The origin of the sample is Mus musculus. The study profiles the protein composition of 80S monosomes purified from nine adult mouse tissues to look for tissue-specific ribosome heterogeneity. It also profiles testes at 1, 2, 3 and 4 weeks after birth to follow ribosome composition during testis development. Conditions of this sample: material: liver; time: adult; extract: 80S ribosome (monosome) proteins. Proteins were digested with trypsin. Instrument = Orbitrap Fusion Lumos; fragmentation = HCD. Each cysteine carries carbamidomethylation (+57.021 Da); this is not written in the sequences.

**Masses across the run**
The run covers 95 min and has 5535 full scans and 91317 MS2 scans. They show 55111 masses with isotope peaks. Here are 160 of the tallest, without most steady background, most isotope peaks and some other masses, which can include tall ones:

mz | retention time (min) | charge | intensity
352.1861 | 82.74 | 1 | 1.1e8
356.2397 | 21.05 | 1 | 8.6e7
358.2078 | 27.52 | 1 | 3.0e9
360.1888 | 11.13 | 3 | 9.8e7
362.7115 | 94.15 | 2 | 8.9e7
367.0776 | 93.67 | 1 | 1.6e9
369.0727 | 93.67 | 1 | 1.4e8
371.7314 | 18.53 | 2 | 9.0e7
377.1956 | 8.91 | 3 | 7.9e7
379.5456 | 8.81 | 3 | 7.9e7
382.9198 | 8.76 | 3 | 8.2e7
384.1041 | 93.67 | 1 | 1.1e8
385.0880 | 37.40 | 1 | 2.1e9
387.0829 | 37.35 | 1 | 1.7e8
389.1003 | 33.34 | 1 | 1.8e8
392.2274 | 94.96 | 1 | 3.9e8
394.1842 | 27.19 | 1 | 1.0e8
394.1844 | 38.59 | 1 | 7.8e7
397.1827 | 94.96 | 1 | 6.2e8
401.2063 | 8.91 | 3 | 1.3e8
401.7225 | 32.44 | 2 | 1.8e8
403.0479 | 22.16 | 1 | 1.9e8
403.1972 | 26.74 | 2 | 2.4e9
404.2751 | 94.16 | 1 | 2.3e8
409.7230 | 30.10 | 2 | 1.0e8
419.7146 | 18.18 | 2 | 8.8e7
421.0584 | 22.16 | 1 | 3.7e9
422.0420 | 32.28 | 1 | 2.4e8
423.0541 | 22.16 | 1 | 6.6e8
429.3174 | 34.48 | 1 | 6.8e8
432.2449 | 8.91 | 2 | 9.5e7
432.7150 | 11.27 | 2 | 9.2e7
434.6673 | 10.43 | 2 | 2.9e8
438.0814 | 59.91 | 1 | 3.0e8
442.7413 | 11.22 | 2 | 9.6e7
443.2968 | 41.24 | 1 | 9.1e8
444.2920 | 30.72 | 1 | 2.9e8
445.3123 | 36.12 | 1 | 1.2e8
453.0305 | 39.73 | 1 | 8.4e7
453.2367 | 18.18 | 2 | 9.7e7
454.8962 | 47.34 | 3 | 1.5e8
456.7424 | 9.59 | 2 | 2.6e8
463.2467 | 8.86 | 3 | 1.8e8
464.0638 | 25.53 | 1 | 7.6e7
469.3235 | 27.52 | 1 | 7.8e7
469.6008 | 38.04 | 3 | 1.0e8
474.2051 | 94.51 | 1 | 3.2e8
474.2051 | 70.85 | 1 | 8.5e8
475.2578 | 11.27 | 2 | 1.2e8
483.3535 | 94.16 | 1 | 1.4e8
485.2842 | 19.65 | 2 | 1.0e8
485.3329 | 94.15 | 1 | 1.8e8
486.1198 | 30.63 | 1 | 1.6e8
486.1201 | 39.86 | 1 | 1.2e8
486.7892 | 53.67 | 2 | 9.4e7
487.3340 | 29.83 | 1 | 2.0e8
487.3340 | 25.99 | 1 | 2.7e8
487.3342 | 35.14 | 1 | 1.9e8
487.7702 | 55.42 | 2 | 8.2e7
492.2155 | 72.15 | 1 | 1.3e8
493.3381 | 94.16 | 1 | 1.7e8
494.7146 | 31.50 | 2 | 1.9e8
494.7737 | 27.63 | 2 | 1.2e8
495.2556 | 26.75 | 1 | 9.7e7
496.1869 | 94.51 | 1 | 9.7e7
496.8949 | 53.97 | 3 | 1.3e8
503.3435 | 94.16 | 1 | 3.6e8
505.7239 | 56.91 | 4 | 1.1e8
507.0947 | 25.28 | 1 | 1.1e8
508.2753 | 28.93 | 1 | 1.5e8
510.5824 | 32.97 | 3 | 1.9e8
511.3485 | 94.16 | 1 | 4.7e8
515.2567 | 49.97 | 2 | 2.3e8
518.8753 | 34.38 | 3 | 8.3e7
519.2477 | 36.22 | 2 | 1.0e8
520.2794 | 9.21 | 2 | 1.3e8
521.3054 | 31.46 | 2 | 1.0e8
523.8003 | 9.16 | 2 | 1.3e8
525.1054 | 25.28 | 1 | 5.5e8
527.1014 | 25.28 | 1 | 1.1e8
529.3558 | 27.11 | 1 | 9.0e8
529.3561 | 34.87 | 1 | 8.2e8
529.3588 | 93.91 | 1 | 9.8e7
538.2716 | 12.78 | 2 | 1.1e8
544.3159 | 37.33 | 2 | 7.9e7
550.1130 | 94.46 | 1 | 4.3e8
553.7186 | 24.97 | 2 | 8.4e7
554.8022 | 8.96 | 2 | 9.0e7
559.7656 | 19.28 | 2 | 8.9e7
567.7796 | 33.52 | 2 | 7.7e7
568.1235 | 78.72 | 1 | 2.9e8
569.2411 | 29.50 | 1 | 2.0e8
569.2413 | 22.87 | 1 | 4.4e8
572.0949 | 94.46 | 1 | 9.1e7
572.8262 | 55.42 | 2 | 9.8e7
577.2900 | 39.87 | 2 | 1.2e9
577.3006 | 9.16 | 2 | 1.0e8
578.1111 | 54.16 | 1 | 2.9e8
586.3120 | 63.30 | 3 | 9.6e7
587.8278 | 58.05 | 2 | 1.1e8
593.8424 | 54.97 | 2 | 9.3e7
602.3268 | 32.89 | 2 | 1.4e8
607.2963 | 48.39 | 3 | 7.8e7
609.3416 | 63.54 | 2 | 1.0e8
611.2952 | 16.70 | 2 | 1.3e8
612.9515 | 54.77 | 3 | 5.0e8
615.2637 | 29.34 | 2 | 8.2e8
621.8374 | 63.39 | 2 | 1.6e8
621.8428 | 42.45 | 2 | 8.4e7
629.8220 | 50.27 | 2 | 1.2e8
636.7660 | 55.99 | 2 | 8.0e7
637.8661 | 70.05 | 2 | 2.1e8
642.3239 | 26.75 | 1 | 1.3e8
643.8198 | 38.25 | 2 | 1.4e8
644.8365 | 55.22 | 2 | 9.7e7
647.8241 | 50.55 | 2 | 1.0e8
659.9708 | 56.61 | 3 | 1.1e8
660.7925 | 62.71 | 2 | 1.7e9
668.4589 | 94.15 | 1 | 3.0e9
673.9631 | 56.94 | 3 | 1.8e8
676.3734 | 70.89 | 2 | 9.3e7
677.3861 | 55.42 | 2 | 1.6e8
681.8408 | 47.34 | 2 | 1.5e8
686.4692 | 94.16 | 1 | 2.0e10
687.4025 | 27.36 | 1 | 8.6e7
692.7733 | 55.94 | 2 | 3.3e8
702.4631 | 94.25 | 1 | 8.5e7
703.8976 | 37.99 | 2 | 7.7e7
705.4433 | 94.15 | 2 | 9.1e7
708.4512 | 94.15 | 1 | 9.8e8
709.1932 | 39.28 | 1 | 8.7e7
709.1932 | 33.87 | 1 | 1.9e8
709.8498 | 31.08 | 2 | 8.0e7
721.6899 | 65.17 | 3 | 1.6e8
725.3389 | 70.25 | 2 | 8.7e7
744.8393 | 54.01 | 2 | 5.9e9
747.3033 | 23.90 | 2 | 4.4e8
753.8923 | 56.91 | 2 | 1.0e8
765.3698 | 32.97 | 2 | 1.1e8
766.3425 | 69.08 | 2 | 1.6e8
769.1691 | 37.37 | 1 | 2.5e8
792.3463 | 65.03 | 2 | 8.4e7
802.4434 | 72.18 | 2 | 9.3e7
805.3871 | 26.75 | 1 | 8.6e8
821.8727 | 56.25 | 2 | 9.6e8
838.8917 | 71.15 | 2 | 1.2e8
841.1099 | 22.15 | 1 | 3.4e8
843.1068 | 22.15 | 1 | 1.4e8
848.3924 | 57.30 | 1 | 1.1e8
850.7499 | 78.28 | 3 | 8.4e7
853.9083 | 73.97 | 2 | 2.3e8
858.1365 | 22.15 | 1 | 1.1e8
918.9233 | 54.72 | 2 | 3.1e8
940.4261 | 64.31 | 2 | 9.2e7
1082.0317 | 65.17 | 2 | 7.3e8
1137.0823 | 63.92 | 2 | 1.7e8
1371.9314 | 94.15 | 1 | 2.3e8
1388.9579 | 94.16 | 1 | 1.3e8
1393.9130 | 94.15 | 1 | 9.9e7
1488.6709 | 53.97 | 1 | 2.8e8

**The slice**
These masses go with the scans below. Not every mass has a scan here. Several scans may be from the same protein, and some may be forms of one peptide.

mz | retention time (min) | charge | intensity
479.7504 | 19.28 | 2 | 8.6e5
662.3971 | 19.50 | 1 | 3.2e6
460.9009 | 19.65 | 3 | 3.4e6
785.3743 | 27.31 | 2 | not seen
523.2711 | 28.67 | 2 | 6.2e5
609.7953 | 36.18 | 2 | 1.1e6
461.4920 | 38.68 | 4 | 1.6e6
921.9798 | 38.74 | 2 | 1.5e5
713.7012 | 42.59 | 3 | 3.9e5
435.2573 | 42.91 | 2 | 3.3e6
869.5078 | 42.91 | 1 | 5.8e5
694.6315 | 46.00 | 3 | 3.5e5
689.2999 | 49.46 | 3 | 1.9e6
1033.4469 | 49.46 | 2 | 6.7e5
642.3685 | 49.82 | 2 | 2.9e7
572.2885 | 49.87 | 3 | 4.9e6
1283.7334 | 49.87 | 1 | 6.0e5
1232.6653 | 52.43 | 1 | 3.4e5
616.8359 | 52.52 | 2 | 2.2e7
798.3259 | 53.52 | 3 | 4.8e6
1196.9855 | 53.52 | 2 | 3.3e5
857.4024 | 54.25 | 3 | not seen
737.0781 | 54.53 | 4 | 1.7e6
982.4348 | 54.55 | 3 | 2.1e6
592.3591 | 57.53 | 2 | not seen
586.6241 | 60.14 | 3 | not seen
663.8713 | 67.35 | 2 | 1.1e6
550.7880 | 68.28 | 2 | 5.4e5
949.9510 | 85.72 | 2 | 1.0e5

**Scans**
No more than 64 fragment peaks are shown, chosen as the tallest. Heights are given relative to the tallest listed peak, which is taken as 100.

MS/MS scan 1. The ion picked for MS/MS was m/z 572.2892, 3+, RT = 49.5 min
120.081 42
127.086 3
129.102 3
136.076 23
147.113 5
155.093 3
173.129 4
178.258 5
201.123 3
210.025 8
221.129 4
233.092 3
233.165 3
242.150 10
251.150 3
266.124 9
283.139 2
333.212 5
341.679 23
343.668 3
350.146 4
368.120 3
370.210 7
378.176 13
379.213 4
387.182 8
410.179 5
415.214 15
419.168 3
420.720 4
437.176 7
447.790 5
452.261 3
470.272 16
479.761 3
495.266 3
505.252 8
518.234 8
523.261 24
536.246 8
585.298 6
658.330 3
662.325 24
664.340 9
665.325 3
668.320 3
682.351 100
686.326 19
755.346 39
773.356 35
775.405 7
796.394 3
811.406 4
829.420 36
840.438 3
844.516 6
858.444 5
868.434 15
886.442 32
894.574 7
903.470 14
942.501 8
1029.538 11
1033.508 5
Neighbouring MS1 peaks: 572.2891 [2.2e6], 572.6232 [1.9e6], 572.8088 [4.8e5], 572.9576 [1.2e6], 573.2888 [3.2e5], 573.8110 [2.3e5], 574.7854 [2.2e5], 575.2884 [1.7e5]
Call: HQGSLYSLFPDHSVK
How sure: 99%
Also possible: none found
Source protein: Regucalcin (Rgn, Q64374)
Peaks accounted for:
120.08 → imm. F
129.10 → y1-18
136.08 → imm. Y
147.11 → y1
173.13 → internal SL-28
201.12 → internal SL
266.12 → b2
333.21 → y3
341.68 → y6(2+)
343.67 → b6(2+)
350.15 → internal PDH
378.18 → b7-18(2+)
387.18 → b7(2+)
410.18 → b4
415.21 → y7(2+)
437.18 → internal PDHS
452.26 → y4-18
470.27 → y4
495.27 → a5
505.25 → b5-18
523.26 → b5
536.25 → internal PDHSV
585.30 → y5
658.33 → a6
664.34 → y6-18
665.33 → y6-17
668.32 → b6-18
682.35 → y6
686.33 → b6
755.35 → b7-18
773.36 → b7
811.41 → y7-18
829.42 → y7
858.44 → a8
868.43 → b8-18
886.44 → b8
942.50 → y8
1029.54 → y9
1033.51 → b9
Another precursor seems to contribute: LQQLPADFGR (2+), giving b2 242.15, b3 370.21, y6 662.33, y7 775.41, y8 903.47

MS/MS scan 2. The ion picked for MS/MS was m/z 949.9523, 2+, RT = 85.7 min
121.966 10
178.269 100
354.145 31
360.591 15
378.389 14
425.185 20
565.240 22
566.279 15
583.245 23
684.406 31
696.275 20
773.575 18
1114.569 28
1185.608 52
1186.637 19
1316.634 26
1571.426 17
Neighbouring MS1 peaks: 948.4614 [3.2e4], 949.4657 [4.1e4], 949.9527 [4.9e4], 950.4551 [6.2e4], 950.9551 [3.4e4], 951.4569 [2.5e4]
Call: [Carbamyl]-YFAGTMAEETAPAVLER
How sure: 35%
Also possible: another sequence or form, 65%
Source protein: Regucalcin (Rgn, Q64374), if the peptide is right
Peaks accounted for:
354.15 → b2
425.19 → b3
565.24 → b5-18
583.25 → b5
684.41 → y6
696.28 → b6-18
1114.57 → y10
1185.61 → y11
1316.63 → y12

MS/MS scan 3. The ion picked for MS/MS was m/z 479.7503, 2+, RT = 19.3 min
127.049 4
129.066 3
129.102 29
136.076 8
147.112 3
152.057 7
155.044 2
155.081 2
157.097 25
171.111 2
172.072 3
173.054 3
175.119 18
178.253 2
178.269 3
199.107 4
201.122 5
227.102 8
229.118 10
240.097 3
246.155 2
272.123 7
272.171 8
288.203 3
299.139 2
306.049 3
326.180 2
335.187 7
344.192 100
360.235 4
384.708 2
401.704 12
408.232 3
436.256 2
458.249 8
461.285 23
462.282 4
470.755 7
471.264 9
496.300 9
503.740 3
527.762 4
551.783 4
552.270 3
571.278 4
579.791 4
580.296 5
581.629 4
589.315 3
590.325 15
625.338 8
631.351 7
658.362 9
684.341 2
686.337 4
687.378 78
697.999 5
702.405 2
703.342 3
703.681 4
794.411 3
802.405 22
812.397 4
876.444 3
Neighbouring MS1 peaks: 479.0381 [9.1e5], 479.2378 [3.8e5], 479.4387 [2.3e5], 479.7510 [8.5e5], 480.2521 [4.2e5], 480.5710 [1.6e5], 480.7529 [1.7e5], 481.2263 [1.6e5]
Call: [Carbamyl]-LDPETGKR
How sure: 85%
Also possible: another sequence or form, 15%
Source protein: Regucalcin (Rgn, Q64374)
Peaks accounted for:
129.10 → a1
157.10 → b1
175.12 → y1
199.11 → internal PE-28
227.10 → internal PE
272.12 → b2
335.19 → y6-18(2+)
344.19 → y6(2+)
360.24 → y3
401.70 → y7(2+)
461.29 → y4
590.33 → y5
687.38 → y6
802.41 → y7

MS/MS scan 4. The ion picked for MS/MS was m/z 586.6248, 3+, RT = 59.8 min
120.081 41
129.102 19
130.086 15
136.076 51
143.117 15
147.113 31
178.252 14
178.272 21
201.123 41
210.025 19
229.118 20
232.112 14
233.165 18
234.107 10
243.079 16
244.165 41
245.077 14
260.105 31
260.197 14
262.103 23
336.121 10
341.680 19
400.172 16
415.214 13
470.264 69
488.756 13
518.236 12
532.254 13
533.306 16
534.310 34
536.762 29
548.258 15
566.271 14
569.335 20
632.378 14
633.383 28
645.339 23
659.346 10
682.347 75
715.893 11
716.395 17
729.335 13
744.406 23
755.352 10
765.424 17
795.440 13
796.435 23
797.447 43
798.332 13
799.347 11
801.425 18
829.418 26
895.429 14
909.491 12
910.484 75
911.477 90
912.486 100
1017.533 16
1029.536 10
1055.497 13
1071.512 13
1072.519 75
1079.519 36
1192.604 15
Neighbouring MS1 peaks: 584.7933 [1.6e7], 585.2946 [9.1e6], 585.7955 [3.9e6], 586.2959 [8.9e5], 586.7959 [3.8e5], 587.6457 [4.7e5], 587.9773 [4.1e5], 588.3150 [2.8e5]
Call: [Carbamyl]-HQGSLYSLFPDHSVK
How sure: 35%
Also possible: another sequence or form, 65%
Source protein: Regucalcin (Rgn, Q64374), if the peptide is right
Peaks accounted for:
120.08 → imm. F
129.10 → y1-18
130.09 → y1-17
136.08 → imm. Y
147.11 → y1
341.68 → y6(2+)
400.17 → b7-17(2+)
415.21 → y7(2+)
470.26 → y4
548.26 → b5-18
566.27 → b5
682.35 → y6
729.34 → b6
799.35 → b7-17
829.42 → y7
1029.54 → y9
1192.60 → y10

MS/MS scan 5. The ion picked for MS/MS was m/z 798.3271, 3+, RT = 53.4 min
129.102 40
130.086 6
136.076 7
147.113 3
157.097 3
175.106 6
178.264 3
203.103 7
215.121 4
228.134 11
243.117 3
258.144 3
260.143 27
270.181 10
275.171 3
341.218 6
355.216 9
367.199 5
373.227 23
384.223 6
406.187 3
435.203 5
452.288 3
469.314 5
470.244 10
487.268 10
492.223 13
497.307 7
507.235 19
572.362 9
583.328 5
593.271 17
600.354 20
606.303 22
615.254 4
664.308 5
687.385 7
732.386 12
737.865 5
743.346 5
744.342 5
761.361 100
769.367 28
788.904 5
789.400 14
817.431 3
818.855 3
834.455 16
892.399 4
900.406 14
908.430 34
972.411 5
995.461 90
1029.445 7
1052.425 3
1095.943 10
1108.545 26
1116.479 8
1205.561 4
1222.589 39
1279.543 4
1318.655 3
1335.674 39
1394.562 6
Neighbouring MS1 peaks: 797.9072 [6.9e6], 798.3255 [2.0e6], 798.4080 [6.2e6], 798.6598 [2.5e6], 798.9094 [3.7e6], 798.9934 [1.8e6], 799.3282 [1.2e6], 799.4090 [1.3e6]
Call: TTSCCFGGKDYSEMYVTCAR
How sure: 99%
Also possible: none found
Source protein: Regucalcin (Rgn, Q64374)
Peaks accounted for:
136.08 → imm. Y
175.11 → a2
203.10 → b2
406.19 → y3
507.24 → y4
606.30 → y5
769.37 → y6
818.86 → y14(2+)
892.40 → y15(2+)
900.41 → y7
972.41 → y16(2+)
1029.45 → y8
1052.43 → y17(2+)
1095.94 → y18(2+)
1116.48 → y9
1279.54 → y10
1394.56 → y11

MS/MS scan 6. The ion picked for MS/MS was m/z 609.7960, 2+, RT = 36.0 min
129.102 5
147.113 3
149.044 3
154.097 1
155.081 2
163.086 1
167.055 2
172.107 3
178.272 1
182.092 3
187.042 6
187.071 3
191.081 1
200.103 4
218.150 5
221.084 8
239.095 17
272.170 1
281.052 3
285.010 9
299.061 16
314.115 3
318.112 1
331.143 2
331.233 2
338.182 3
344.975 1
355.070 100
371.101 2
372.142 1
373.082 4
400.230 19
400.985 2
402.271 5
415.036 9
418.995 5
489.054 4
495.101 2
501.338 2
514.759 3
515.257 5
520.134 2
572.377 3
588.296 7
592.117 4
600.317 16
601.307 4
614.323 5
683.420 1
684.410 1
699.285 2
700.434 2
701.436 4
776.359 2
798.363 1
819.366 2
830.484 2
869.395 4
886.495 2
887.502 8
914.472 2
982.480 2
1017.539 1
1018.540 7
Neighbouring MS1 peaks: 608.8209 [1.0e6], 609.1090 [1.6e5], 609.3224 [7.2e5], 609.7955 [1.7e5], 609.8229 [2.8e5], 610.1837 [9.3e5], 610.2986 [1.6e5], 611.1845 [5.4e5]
Call: [Carbamyl]-FNDGKVDPAGR
How sure: 40%
Also possible: another sequence or form, 60%
Source protein: Regucalcin (Rgn, Q64374), if the peptide is right
Peaks accounted for:
163.09 → a1
191.08 → b1
400.23 → y4
514.76 → y10(2+)
515.26 → y5
614.32 → y6
819.37 → b7
914.47 → y9

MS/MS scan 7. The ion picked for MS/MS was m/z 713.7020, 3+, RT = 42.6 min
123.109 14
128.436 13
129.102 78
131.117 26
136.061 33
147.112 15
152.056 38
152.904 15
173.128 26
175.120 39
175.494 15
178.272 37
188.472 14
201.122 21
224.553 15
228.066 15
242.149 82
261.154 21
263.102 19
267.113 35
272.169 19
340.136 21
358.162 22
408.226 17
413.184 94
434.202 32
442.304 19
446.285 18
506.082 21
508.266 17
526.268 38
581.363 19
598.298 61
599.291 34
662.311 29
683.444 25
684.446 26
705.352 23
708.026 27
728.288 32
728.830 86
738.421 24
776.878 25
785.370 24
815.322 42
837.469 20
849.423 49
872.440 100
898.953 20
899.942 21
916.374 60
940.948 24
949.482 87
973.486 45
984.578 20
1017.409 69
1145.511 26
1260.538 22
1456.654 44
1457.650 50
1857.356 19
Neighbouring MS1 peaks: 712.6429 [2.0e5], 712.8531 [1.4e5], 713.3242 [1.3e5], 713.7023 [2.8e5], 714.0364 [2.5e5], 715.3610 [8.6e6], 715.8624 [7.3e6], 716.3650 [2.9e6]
Call: LQTVKLPVDKTTSCCFGGK
How sure: 99%
Also possible: none found
Source protein: Regucalcin (Rgn, Q64374)
Peaks accounted for:
129.10 → y1-18
147.11 → y1
242.15 → b2
261.15 → y3
408.23 → y4
442.30 → internal TVKL
683.44 → b6
708.03 → precursor-17(3+)
728.29 → y6
728.83 → y13(2+)
785.37 → y14(2+)
815.32 → y7
849.42 → y15(2+)
898.95 → y16(2+)
916.37 → y8
940.95 → y17-17(2+)
949.48 → y17(2+)
1017.41 → y9
1145.51 → y10
1260.54 → y11
1456.65 → y13
1457.65 → y13 13C

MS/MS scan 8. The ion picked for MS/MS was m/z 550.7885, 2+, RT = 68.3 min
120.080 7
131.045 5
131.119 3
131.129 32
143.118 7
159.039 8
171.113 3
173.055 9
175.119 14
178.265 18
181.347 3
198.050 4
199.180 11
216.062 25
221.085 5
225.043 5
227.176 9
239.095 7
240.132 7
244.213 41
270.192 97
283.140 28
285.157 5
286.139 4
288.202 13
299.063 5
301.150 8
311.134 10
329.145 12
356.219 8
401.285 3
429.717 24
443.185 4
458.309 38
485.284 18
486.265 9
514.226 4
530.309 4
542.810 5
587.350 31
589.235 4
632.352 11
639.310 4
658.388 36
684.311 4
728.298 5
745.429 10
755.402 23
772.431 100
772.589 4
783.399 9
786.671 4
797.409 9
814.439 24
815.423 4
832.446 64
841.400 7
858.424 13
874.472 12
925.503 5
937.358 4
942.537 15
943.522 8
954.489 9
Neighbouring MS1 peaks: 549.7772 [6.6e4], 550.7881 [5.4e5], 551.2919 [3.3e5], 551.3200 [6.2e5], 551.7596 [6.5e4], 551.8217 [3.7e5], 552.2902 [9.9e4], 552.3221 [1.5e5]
Call: [Carbamyl]-DGLNAEGLLR
How sure: 85%
Also possible: another sequence or form, 15%
Source protein: Regucalcin (Rgn, Q64374)
Peaks accounted for:
131.05 → a1
159.04 → b1
175.12 → y1
198.05 → b2-18
216.06 → b2
270.19 → y2-18
285.16 → internal GLN
288.20 → y2
301.15 → a3
311.13 → b3-18
329.15 → b3
401.29 → y3
443.19 → b4
458.31 → y4
514.23 → b5
587.35 → y5
658.39 → y6
755.40 → y7-17
772.43 → y7
925.50 → y9-17
942.54 → y9

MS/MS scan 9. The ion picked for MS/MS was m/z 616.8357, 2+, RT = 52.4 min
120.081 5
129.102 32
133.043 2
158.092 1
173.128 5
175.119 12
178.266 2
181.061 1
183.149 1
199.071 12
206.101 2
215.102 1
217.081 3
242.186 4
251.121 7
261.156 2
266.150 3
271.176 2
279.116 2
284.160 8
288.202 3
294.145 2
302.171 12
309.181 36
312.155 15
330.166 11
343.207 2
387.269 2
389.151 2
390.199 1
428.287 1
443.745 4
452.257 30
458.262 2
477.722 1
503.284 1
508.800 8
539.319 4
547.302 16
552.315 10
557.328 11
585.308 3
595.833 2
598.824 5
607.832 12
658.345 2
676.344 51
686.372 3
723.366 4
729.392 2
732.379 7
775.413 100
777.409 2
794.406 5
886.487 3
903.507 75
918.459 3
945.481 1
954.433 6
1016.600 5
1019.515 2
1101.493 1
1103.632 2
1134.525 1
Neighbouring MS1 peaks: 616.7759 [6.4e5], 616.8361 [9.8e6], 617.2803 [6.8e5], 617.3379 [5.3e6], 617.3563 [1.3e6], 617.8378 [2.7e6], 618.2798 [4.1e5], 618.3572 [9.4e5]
Call: [Acetyl]-SSIKVECVLR
How sure: 99%
Also possible: none found
Source protein: Regucalcin (Rgn, Q64374)
Peaks accounted for:
133.04 → imm. C(cam)
158.09 → y1-17
175.12 → y1
199.07 → b2-18
217.08 → b2
242.19 → internal IK
271.18 → y2-17
288.20 → y2
302.17 → a3
312.16 → b3-18
330.17 → b3
387.27 → y3
389.15 → internal VEC
428.29 → internal SIKV
443.75 → y7-17(2+)
452.26 → y7(2+)
458.26 → b4
508.80 → y8(2+)
539.32 → b5-18
547.30 → y4
552.32 → y9(2+)
557.33 → b5
607.83 → precursor-18(2+)
676.34 → y5
686.37 → b6
775.41 → y6
886.49 → y7-17
903.51 → y7
1016.60 → y8
1103.63 → y9

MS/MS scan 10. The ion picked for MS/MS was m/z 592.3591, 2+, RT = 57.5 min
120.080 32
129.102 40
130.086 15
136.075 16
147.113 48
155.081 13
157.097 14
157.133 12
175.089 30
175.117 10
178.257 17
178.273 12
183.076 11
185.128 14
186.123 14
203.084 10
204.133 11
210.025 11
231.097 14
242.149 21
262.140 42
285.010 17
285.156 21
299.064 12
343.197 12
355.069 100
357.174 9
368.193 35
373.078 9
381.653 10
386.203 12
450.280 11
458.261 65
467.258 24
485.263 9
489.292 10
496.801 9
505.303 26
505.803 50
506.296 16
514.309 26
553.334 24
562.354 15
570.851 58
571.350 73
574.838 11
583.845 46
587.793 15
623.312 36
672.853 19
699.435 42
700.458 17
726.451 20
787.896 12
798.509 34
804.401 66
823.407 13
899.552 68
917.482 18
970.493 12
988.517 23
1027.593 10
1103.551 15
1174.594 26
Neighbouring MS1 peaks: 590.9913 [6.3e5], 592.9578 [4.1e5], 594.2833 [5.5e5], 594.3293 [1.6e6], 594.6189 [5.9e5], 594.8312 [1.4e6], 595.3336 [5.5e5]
Call: [Carbamyl]-LQTVKLPVDK
How sure: 90%
Also possible: none found
Source protein: Regucalcin (Rgn, Q64374)
Peaks accounted for:
129.10 → a1
130.09 → y1-17
147.11 → y1
157.10 → b1
262.14 → y2
285.16 → b2
343.20 → y3-18
368.19 → b3-18
386.20 → b3
450.28 → y8(2+)
458.26 → y4
467.26 → b4-18
485.26 → b4
505.30 → y9-18(2+)
505.80 → y9-17(2+)
514.31 → y9(2+)
553.33 → y5-18
571.35 → y5
583.85 → precursor-17(2+)
699.44 → y6
726.45 → b6
798.51 → y7
899.55 → y8

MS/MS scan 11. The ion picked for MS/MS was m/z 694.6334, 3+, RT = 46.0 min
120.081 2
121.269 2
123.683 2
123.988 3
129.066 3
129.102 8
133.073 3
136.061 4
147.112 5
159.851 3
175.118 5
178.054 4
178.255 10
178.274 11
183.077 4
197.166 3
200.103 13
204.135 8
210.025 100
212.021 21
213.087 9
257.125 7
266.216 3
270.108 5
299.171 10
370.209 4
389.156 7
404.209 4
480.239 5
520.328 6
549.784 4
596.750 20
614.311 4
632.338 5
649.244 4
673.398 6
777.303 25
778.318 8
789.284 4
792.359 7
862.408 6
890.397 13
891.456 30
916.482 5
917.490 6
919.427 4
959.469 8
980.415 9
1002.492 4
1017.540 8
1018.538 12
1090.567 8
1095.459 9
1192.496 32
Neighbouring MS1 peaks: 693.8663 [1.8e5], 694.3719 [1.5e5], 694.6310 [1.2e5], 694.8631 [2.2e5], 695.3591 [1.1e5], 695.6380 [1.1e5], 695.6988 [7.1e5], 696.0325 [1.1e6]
Call: M[Oxidation]EKDEQIPDGMCIDAEGK
How sure: 99%
Also possible: none found
Source protein: Regucalcin (Rgn, Q64374)
Peaks accounted for:
129.10 → y1-18
147.11 → y1
204.14 → y2
213.09 → b2-64
270.11 → internal PDG
389.16 → b6(2+)
404.21 → y4
596.75 → y11(2+)
614.31 → y6-18
649.24 → b5
777.30 → b6
792.36 → y7
890.40 → b7
980.42 → y9
1095.46 → y10
1192.50 → y11
Another precursor seems to contribute: AGQITNEALSNIR (2+), giving b2 129.07, y1 175.12, b3 257.13, b4 370.21, y6 673.40, y8 916.48

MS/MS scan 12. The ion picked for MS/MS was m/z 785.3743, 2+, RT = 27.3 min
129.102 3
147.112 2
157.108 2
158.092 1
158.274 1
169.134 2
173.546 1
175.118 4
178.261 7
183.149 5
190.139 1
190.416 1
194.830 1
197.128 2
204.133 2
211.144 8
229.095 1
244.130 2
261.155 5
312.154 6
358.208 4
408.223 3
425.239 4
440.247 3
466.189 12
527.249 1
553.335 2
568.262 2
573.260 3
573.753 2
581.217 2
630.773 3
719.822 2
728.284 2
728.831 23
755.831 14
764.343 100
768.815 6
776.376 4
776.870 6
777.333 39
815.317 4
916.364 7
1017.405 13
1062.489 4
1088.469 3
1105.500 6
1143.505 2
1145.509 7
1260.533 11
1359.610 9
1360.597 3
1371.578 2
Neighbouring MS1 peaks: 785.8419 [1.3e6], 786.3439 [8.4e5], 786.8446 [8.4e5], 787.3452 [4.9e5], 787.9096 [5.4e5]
Compared with scan 7, the neutral mass is about 569.35 Da lighter. The peaks in common include that scan's y4, y6, y7, y8, y9, y10, y11 and y13(2+).
Call: LPVDKTTSCCFGGK
How sure: 99%
Also possible: none found
Source protein: Regucalcin (Rgn, Q64374)
Peaks accounted for:
129.10 → y1-18
147.11 → y1
183.15 → a2
204.13 → y2
211.14 → b2
244.13 → y3-17
261.16 → y3
312.15 → internal PVD
408.22 → y4
425.24 → b4
440.25 → internal PVDK
553.34 → b5
573.26 → y10(2+)
630.77 → y11(2+)
719.82 → y13-18(2+)
728.28 → y6
728.83 → y13(2+)
776.38 → precursor-18(2+)
815.32 → y7
916.36 → y8
1017.41 → y9
1145.51 → y10
1260.53 → y11
1359.61 → y12

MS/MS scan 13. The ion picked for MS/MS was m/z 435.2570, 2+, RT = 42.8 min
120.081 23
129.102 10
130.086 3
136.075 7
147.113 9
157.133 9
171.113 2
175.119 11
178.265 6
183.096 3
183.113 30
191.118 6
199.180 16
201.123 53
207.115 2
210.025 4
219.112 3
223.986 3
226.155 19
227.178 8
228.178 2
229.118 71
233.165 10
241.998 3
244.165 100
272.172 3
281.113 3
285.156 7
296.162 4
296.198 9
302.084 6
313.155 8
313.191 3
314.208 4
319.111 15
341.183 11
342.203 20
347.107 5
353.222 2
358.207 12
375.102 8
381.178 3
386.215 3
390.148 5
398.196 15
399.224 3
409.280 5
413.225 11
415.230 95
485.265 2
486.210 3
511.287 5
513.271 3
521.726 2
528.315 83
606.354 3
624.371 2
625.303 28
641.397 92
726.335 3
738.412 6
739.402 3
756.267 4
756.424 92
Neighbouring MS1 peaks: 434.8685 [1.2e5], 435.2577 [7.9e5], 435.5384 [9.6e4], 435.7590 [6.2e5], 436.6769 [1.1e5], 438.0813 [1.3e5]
Call: LDLLGNPK
How sure: 99%
Also possible: none found
Source protein: Carboxylesterase 1D (Ces1d, Q8VCT4)
Peaks accounted for:
129.10 → y1-18
130.09 → y1-17
147.11 → y1
171.11 → internal LG
201.12 → a2
226.16 → y2-18
229.12 → b2
244.17 → y2
285.16 → internal LGN
314.21 → a3
341.18 → y3-17
342.20 → b3
358.21 → y3
399.22 → internal DLLG
415.23 → y4
511.29 → y5-17
528.32 → y5
624.37 → y6-17
641.40 → y6
738.41 → y7-18
739.40 → y7-17
756.42 → y7

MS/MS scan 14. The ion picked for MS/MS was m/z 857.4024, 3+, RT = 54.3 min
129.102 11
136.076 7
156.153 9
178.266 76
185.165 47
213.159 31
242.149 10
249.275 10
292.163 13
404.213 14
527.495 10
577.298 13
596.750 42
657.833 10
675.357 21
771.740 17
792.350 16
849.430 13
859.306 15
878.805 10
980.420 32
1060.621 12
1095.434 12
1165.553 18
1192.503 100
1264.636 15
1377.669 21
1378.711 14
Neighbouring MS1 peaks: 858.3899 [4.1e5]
Call: IVYKMEKDEQIPDGMCIDAEGK at M+1
How sure: 90%
Also possible: none found
Source protein: Regucalcin (Rgn, Q64374)
Peaks accounted for:
129.10 → y1-18
136.08 → imm. Y
185.17 → a2
213.16 → b2
242.15 → internal QI
292.16 → internal YK
404.21 → y4
596.75 → y11(2+)
792.35 → y7
980.42 → y9
1095.43 → y10
1192.50 → y11
1264.64 → b10

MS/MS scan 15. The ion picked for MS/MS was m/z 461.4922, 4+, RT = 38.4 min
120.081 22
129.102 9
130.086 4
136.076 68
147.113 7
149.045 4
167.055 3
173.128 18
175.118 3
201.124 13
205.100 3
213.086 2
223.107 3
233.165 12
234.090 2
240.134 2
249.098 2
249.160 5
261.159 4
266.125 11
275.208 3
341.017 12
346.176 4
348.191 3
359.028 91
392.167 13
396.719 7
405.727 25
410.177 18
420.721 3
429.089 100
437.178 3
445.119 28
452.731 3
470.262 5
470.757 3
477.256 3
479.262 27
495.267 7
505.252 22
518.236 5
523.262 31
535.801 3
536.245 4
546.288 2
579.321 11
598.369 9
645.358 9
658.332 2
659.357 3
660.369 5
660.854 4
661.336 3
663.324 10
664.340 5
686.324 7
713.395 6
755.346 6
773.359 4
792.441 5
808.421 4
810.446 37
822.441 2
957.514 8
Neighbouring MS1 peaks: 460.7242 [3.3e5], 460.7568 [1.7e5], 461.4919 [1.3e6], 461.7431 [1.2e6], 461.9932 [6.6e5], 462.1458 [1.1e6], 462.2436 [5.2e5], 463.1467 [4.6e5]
Relative to scan 1, this peptide measures about 128.09 Da heavier. Recurring here: scan 1's b2, b4, b5, b6, b7 and y1. Shifted by that mass, divided by the ion's charge: that scan's y4 to 598.37 (y5 here), y5 to 713.40 (y6 here), y6 to 810.45 (y7 here), y6(2+) to 405.73 (y7(2+) here), y7 to 957.51 (y8 here).
Call: HQGSLYSLFPDHSVKK
How sure: 99%
Also possible: none found
Source protein: Regucalcin (Rgn, Q64374)
Peaks accounted for:
120.08 → imm. F
129.10 → y1-18
130.09 → y1-17
136.08 → imm. Y
147.11 → y1
173.13 → internal SL-28
201.12 → internal SL
213.09 → internal PD
233.17 → internal LF-28
249.10 → b2-17
261.16 → internal LF
266.13 → b2
275.21 → y2
348.19 → y6-18(2+)
392.17 → b4-18
396.72 → y7-18(2+)
405.73 → y7(2+)
410.18 → b4
437.18 → internal PDHS
470.26 → y8-18(2+)
479.26 → y8(2+)
495.27 → a5
505.25 → b5-18
523.26 → b5
535.80 → y9(2+)
536.25 → internal PDHSV
579.32 → y10(2+)
598.37 → y5
658.33 → a6
660.85 → y11(2+)
664.34 → internal PDHSVK
686.32 → b6
713.40 → y6
755.35 → b7-18
773.36 → b7
792.44 → y7-18
810.45 → y7
957.51 → y8

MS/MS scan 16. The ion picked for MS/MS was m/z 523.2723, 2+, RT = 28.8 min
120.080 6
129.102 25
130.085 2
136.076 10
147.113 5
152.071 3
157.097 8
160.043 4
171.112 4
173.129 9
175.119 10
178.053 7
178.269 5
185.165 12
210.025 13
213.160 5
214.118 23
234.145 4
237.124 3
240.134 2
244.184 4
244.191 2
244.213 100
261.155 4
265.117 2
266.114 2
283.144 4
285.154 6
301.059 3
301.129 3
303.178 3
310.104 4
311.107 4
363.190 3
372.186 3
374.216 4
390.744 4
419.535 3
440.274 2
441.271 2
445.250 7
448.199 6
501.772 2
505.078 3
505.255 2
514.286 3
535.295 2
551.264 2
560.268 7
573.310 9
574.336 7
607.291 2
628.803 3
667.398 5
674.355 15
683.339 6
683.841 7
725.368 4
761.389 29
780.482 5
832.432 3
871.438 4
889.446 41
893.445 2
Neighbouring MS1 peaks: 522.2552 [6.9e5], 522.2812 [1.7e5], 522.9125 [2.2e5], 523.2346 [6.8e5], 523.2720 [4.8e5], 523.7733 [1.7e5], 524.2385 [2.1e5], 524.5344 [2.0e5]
Call: [Carbamyl]-IGASTQAAQR
How sure: 85%
Also possible: another sequence or form, 15%
Source protein: Carboxylesterase 1D (Ces1d, Q8VCT4)
Peaks accounted for:
129.10 → a1
157.10 → b1
175.12 → y1
214.12 → b2
285.15 → b3
303.18 → y2
372.19 → b4
374.22 → y3
445.25 → y4
573.31 → y5
674.36 → y6
725.37 → b8-18
761.39 → y7
832.43 → y8
871.44 → b9
889.45 → y9

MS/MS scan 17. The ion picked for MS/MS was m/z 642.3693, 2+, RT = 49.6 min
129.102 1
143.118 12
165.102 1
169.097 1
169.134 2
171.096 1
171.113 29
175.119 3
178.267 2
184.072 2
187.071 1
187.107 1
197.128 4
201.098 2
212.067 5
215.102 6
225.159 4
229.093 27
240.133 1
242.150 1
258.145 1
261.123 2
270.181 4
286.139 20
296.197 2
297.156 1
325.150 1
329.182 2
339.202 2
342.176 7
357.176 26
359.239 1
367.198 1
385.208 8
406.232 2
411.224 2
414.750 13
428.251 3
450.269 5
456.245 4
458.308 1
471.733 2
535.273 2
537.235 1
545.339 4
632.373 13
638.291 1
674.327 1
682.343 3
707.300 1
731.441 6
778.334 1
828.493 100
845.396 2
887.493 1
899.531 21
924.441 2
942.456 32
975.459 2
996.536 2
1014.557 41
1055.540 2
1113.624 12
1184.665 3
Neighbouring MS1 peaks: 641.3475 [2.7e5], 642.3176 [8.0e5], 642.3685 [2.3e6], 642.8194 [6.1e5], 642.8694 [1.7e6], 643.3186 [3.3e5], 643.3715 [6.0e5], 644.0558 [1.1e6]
Call: VAVDAPVSSVALR
How sure: 99%
Also possible: none found
Source protein: Regucalcin (Rgn, Q64374)
Peaks accounted for:
143.12 → a2
169.10 → internal AP
169.13 → internal PV-28
171.11 → b2
175.12 → y1
187.07 → internal DA
187.11 → internal VS
197.13 → internal PV
215.10 → internal VD
240.13 → internal SVA-18
258.15 → internal SVA
270.18 → b3
286.14 → internal AVD
357.18 → internal AVDA
359.24 → y3
367.20 → b4-18
385.21 → b4
406.23 → y8-17(2+)
414.75 → y8(2+)
428.25 → a5
450.27 → y9(2+)
456.25 → b5
458.31 → y4
545.34 → y5
632.37 → y6
731.44 → y7
828.49 → y8
899.53 → y9
996.54 → b11
1014.56 → y10
1113.62 → y11
1184.67 → y12

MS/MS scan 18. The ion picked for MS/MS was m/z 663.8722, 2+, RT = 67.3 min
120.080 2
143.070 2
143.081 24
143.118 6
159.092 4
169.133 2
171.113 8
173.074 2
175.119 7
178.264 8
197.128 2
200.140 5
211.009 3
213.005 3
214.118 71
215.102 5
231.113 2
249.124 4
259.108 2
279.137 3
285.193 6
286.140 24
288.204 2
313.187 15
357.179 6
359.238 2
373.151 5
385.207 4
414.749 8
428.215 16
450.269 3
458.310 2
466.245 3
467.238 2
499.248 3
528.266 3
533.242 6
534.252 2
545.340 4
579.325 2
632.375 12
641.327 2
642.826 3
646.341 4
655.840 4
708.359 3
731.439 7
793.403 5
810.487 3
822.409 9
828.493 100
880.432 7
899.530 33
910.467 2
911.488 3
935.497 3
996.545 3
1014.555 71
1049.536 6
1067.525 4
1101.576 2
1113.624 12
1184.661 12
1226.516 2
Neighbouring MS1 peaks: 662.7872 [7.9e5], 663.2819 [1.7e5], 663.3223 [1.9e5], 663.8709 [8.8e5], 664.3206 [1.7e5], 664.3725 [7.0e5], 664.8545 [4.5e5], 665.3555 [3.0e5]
Relative to scan 17, the neutral mass is about 43.01 Da heavier. Shared peaks include scan 17's y7, y8, y8(2+), y9, y9(2+), y10, y11 and y12. Moved by the same mass: that scan's b2 to 214.12, b3 to 313.19, b4 to 428.22, b5 to 499.25.
Call: [Carbamyl]-VAVDAPVSSVALR
How sure: 90%
Also possible: none found
Source protein: Regucalcin (Rgn, Q64374)
Peaks accounted for:
143.08 → b1
143.12 → internal AV-28
169.13 → internal PV-28
171.11 → internal AV
175.12 → y1
197.13 → internal PV
214.12 → b2
215.10 → internal VD
285.19 → a3
286.14 → internal AVD
288.20 → y2
313.19 → b3
357.18 → internal AVDA
359.24 → y3
414.75 → y8(2+)
428.22 → b4
450.27 → y9(2+)
458.31 → y4
499.25 → b5
545.34 → y5
632.38 → y6
731.44 → y7
810.49 → y8-18
828.49 → y8
899.53 → y9
996.55 → y10-18
1014.56 → y10
1113.62 → y11
1184.66 → y12

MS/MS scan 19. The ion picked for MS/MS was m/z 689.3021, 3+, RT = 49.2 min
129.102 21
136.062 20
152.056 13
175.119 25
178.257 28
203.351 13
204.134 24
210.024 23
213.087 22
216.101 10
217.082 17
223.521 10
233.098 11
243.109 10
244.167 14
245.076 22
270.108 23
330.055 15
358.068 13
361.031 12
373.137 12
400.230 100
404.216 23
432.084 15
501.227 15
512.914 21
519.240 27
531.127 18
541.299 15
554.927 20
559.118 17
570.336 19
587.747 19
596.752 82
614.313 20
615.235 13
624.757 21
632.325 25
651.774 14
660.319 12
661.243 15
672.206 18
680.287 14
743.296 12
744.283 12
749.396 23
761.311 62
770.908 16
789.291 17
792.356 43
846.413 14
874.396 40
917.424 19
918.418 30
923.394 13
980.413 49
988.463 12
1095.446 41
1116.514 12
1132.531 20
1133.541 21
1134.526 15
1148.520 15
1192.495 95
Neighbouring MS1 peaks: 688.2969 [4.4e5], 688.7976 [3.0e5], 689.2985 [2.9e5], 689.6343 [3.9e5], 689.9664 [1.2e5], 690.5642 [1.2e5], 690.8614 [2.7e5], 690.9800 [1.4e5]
Compared with scan 11, the neutral mass is about 15.99 Da lighter. The peaks in common include scan 11's y2, y4, y7, y9, y10, y11 and y11(2+). Shifted by that mass: that scan's b6 to 761.31, b7 to 874.40.
Call: MEKDEQIPDGMCIDAEGK
How sure: 99%
Also possible: none found
Source protein: Regucalcin (Rgn, Q64374)
Peaks accounted for:
129.10 → y1-18
204.13 → y2
213.09 → internal PD
217.08 → internal DE-28
233.10 → a2
245.08 → internal DE
270.11 → internal PDG
373.14 → internal DEQ
404.22 → y4
501.23 → y5-18
519.24 → y5
587.75 → y11-18(2+)
596.75 → y11(2+)
614.31 → y6-18
632.33 → y6
743.30 → b6-18
744.28 → b6-17
761.31 → b6
792.36 → y7
874.40 → b7
923.39 → y8
980.41 → y9
1095.45 → y10
1192.50 → y11

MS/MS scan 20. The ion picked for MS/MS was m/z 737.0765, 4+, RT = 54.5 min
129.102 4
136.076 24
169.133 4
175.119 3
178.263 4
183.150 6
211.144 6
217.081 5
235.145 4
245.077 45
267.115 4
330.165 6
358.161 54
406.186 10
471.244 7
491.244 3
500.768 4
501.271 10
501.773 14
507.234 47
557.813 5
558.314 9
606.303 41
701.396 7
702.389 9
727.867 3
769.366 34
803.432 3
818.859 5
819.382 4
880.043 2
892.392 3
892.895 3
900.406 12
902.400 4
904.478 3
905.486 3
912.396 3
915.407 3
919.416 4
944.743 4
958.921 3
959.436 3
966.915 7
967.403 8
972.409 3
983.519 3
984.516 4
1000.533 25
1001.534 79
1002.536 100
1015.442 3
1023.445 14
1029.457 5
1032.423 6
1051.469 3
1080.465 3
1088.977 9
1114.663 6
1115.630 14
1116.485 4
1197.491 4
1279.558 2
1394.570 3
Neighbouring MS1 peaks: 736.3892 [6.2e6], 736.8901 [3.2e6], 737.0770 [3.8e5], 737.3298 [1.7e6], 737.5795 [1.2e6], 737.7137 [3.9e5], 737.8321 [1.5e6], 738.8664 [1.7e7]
Compared with scan 5, the neutral mass is about 552.32 Da heavier. Shared peaks include that scan's y7, y8, y9, y10, y11, y14(2+), y15(2+) and y16(2+).
Call: LPVDKTTSCCFGGKDYSEMYVTCAR
How sure: 99%
Also possible: none found
Source protein: Regucalcin (Rgn, Q64374)
Peaks accounted for:
136.08 → imm. Y
175.12 → y1
183.15 → a2
211.14 → b2
406.19 → y3
507.23 → y4
606.30 → y5
769.37 → y6
818.86 → y14(2+)
892.39 → y15(2+)
892.90 → y15(2+) 13C
900.41 → y7
912.40 → y23(3+)
915.41 → b16(2+)
944.74 → y24(3+)
958.92 → b17(2+)
972.41 → y16(2+)
1023.45 → b18(2+)
1029.46 → y8
1080.47 → b19-17(2+)
1088.98 → b19(2+)
1116.49 → y9
1279.56 → y10
1394.57 → y11
Another precursor seems to contribute: DEILPTTPISEQK (2+), giving b2 245.08, b3 358.16, b4 471.24, y4 491.24, y9 1000.53

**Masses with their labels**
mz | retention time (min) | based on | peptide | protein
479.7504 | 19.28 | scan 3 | [Carbamyl]-LDPETGKR | Rgn
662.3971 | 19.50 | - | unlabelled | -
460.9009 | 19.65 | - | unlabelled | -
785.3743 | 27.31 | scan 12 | LPVDKTTSCCFGGK | Rgn
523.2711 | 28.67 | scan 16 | [Carbamyl]-IGASTQAAQR | Ces1d
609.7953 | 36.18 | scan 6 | [Carbamyl]-FNDGKVDPAGR (only a guess) | Rgn, if the peptide is right
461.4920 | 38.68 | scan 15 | HQGSLYSLFPDHSVKK | Rgn
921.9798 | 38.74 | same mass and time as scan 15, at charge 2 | HQGSLYSLFPDHSVKK | Rgn
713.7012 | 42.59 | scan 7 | LQTVKLPVDKTTSCCFGGK | Rgn
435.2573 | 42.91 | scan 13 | LDLLGNPK | Ces1d
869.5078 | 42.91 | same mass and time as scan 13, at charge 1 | LDLLGNPK | Ces1d
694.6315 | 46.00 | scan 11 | M[Oxidation]EKDEQIPDGMCIDAEGK | Rgn
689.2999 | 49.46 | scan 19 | MEKDEQIPDGMCIDAEGK | Rgn
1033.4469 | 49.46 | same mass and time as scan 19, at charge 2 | MEKDEQIPDGMCIDAEGK | Rgn
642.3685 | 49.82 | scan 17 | VAVDAPVSSVALR | Rgn
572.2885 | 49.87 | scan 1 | HQGSLYSLFPDHSVK | Rgn
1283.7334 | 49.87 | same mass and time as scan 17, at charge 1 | VAVDAPVSSVALR | Rgn
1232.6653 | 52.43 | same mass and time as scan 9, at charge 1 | [Acetyl]-SSIKVECVLR | Rgn
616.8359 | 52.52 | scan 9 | [Acetyl]-SSIKVECVLR | Rgn
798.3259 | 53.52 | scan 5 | TTSCCFGGKDYSEMYVTCAR | Rgn
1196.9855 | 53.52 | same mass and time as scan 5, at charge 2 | TTSCCFGGKDYSEMYVTCAR | Rgn
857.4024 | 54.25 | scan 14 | IVYKMEKDEQIPDGMCIDAEGK at M+1 | Rgn
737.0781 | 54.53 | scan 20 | LPVDKTTSCCFGGKDYSEMYVTCAR | Rgn
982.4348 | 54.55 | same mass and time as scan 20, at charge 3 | LPVDKTTSCCFGGKDYSEMYVTCAR | Rgn
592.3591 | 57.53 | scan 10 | [Carbamyl]-LQTVKLPVDK | Rgn
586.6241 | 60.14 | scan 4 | [Carbamyl]-HQGSLYSLFPDHSVK (only a guess) | Rgn, if the peptide is right
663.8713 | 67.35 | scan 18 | [Carbamyl]-VAVDAPVSSVALR | Rgn
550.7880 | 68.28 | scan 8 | [Carbamyl]-DGLNAEGLLR | Rgn
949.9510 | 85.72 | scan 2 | [Carbamyl]-YFAGTMAEETAPAVLER (only a guess) | Rgn, if the peptide is right

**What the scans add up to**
- Scans 1, 3, 5, 7, 8, 9, 10, 11, 12, 14, 15, 17, 18, 19 and 20: 13 peptides of Regucalcin (Rgn, Q64374). These scans cover residues 2-11, 52-64, 130-145, 192-213 and 227-274 of its 299 residues. Scans 2, 4 and 6 may belong here too.
- Scans 13 and 16: 2 peptides of Carboxylesterase 1D (Ces1d, Q8VCT4). These scans cover residues 305-312 and 527-536 of its 565 residues.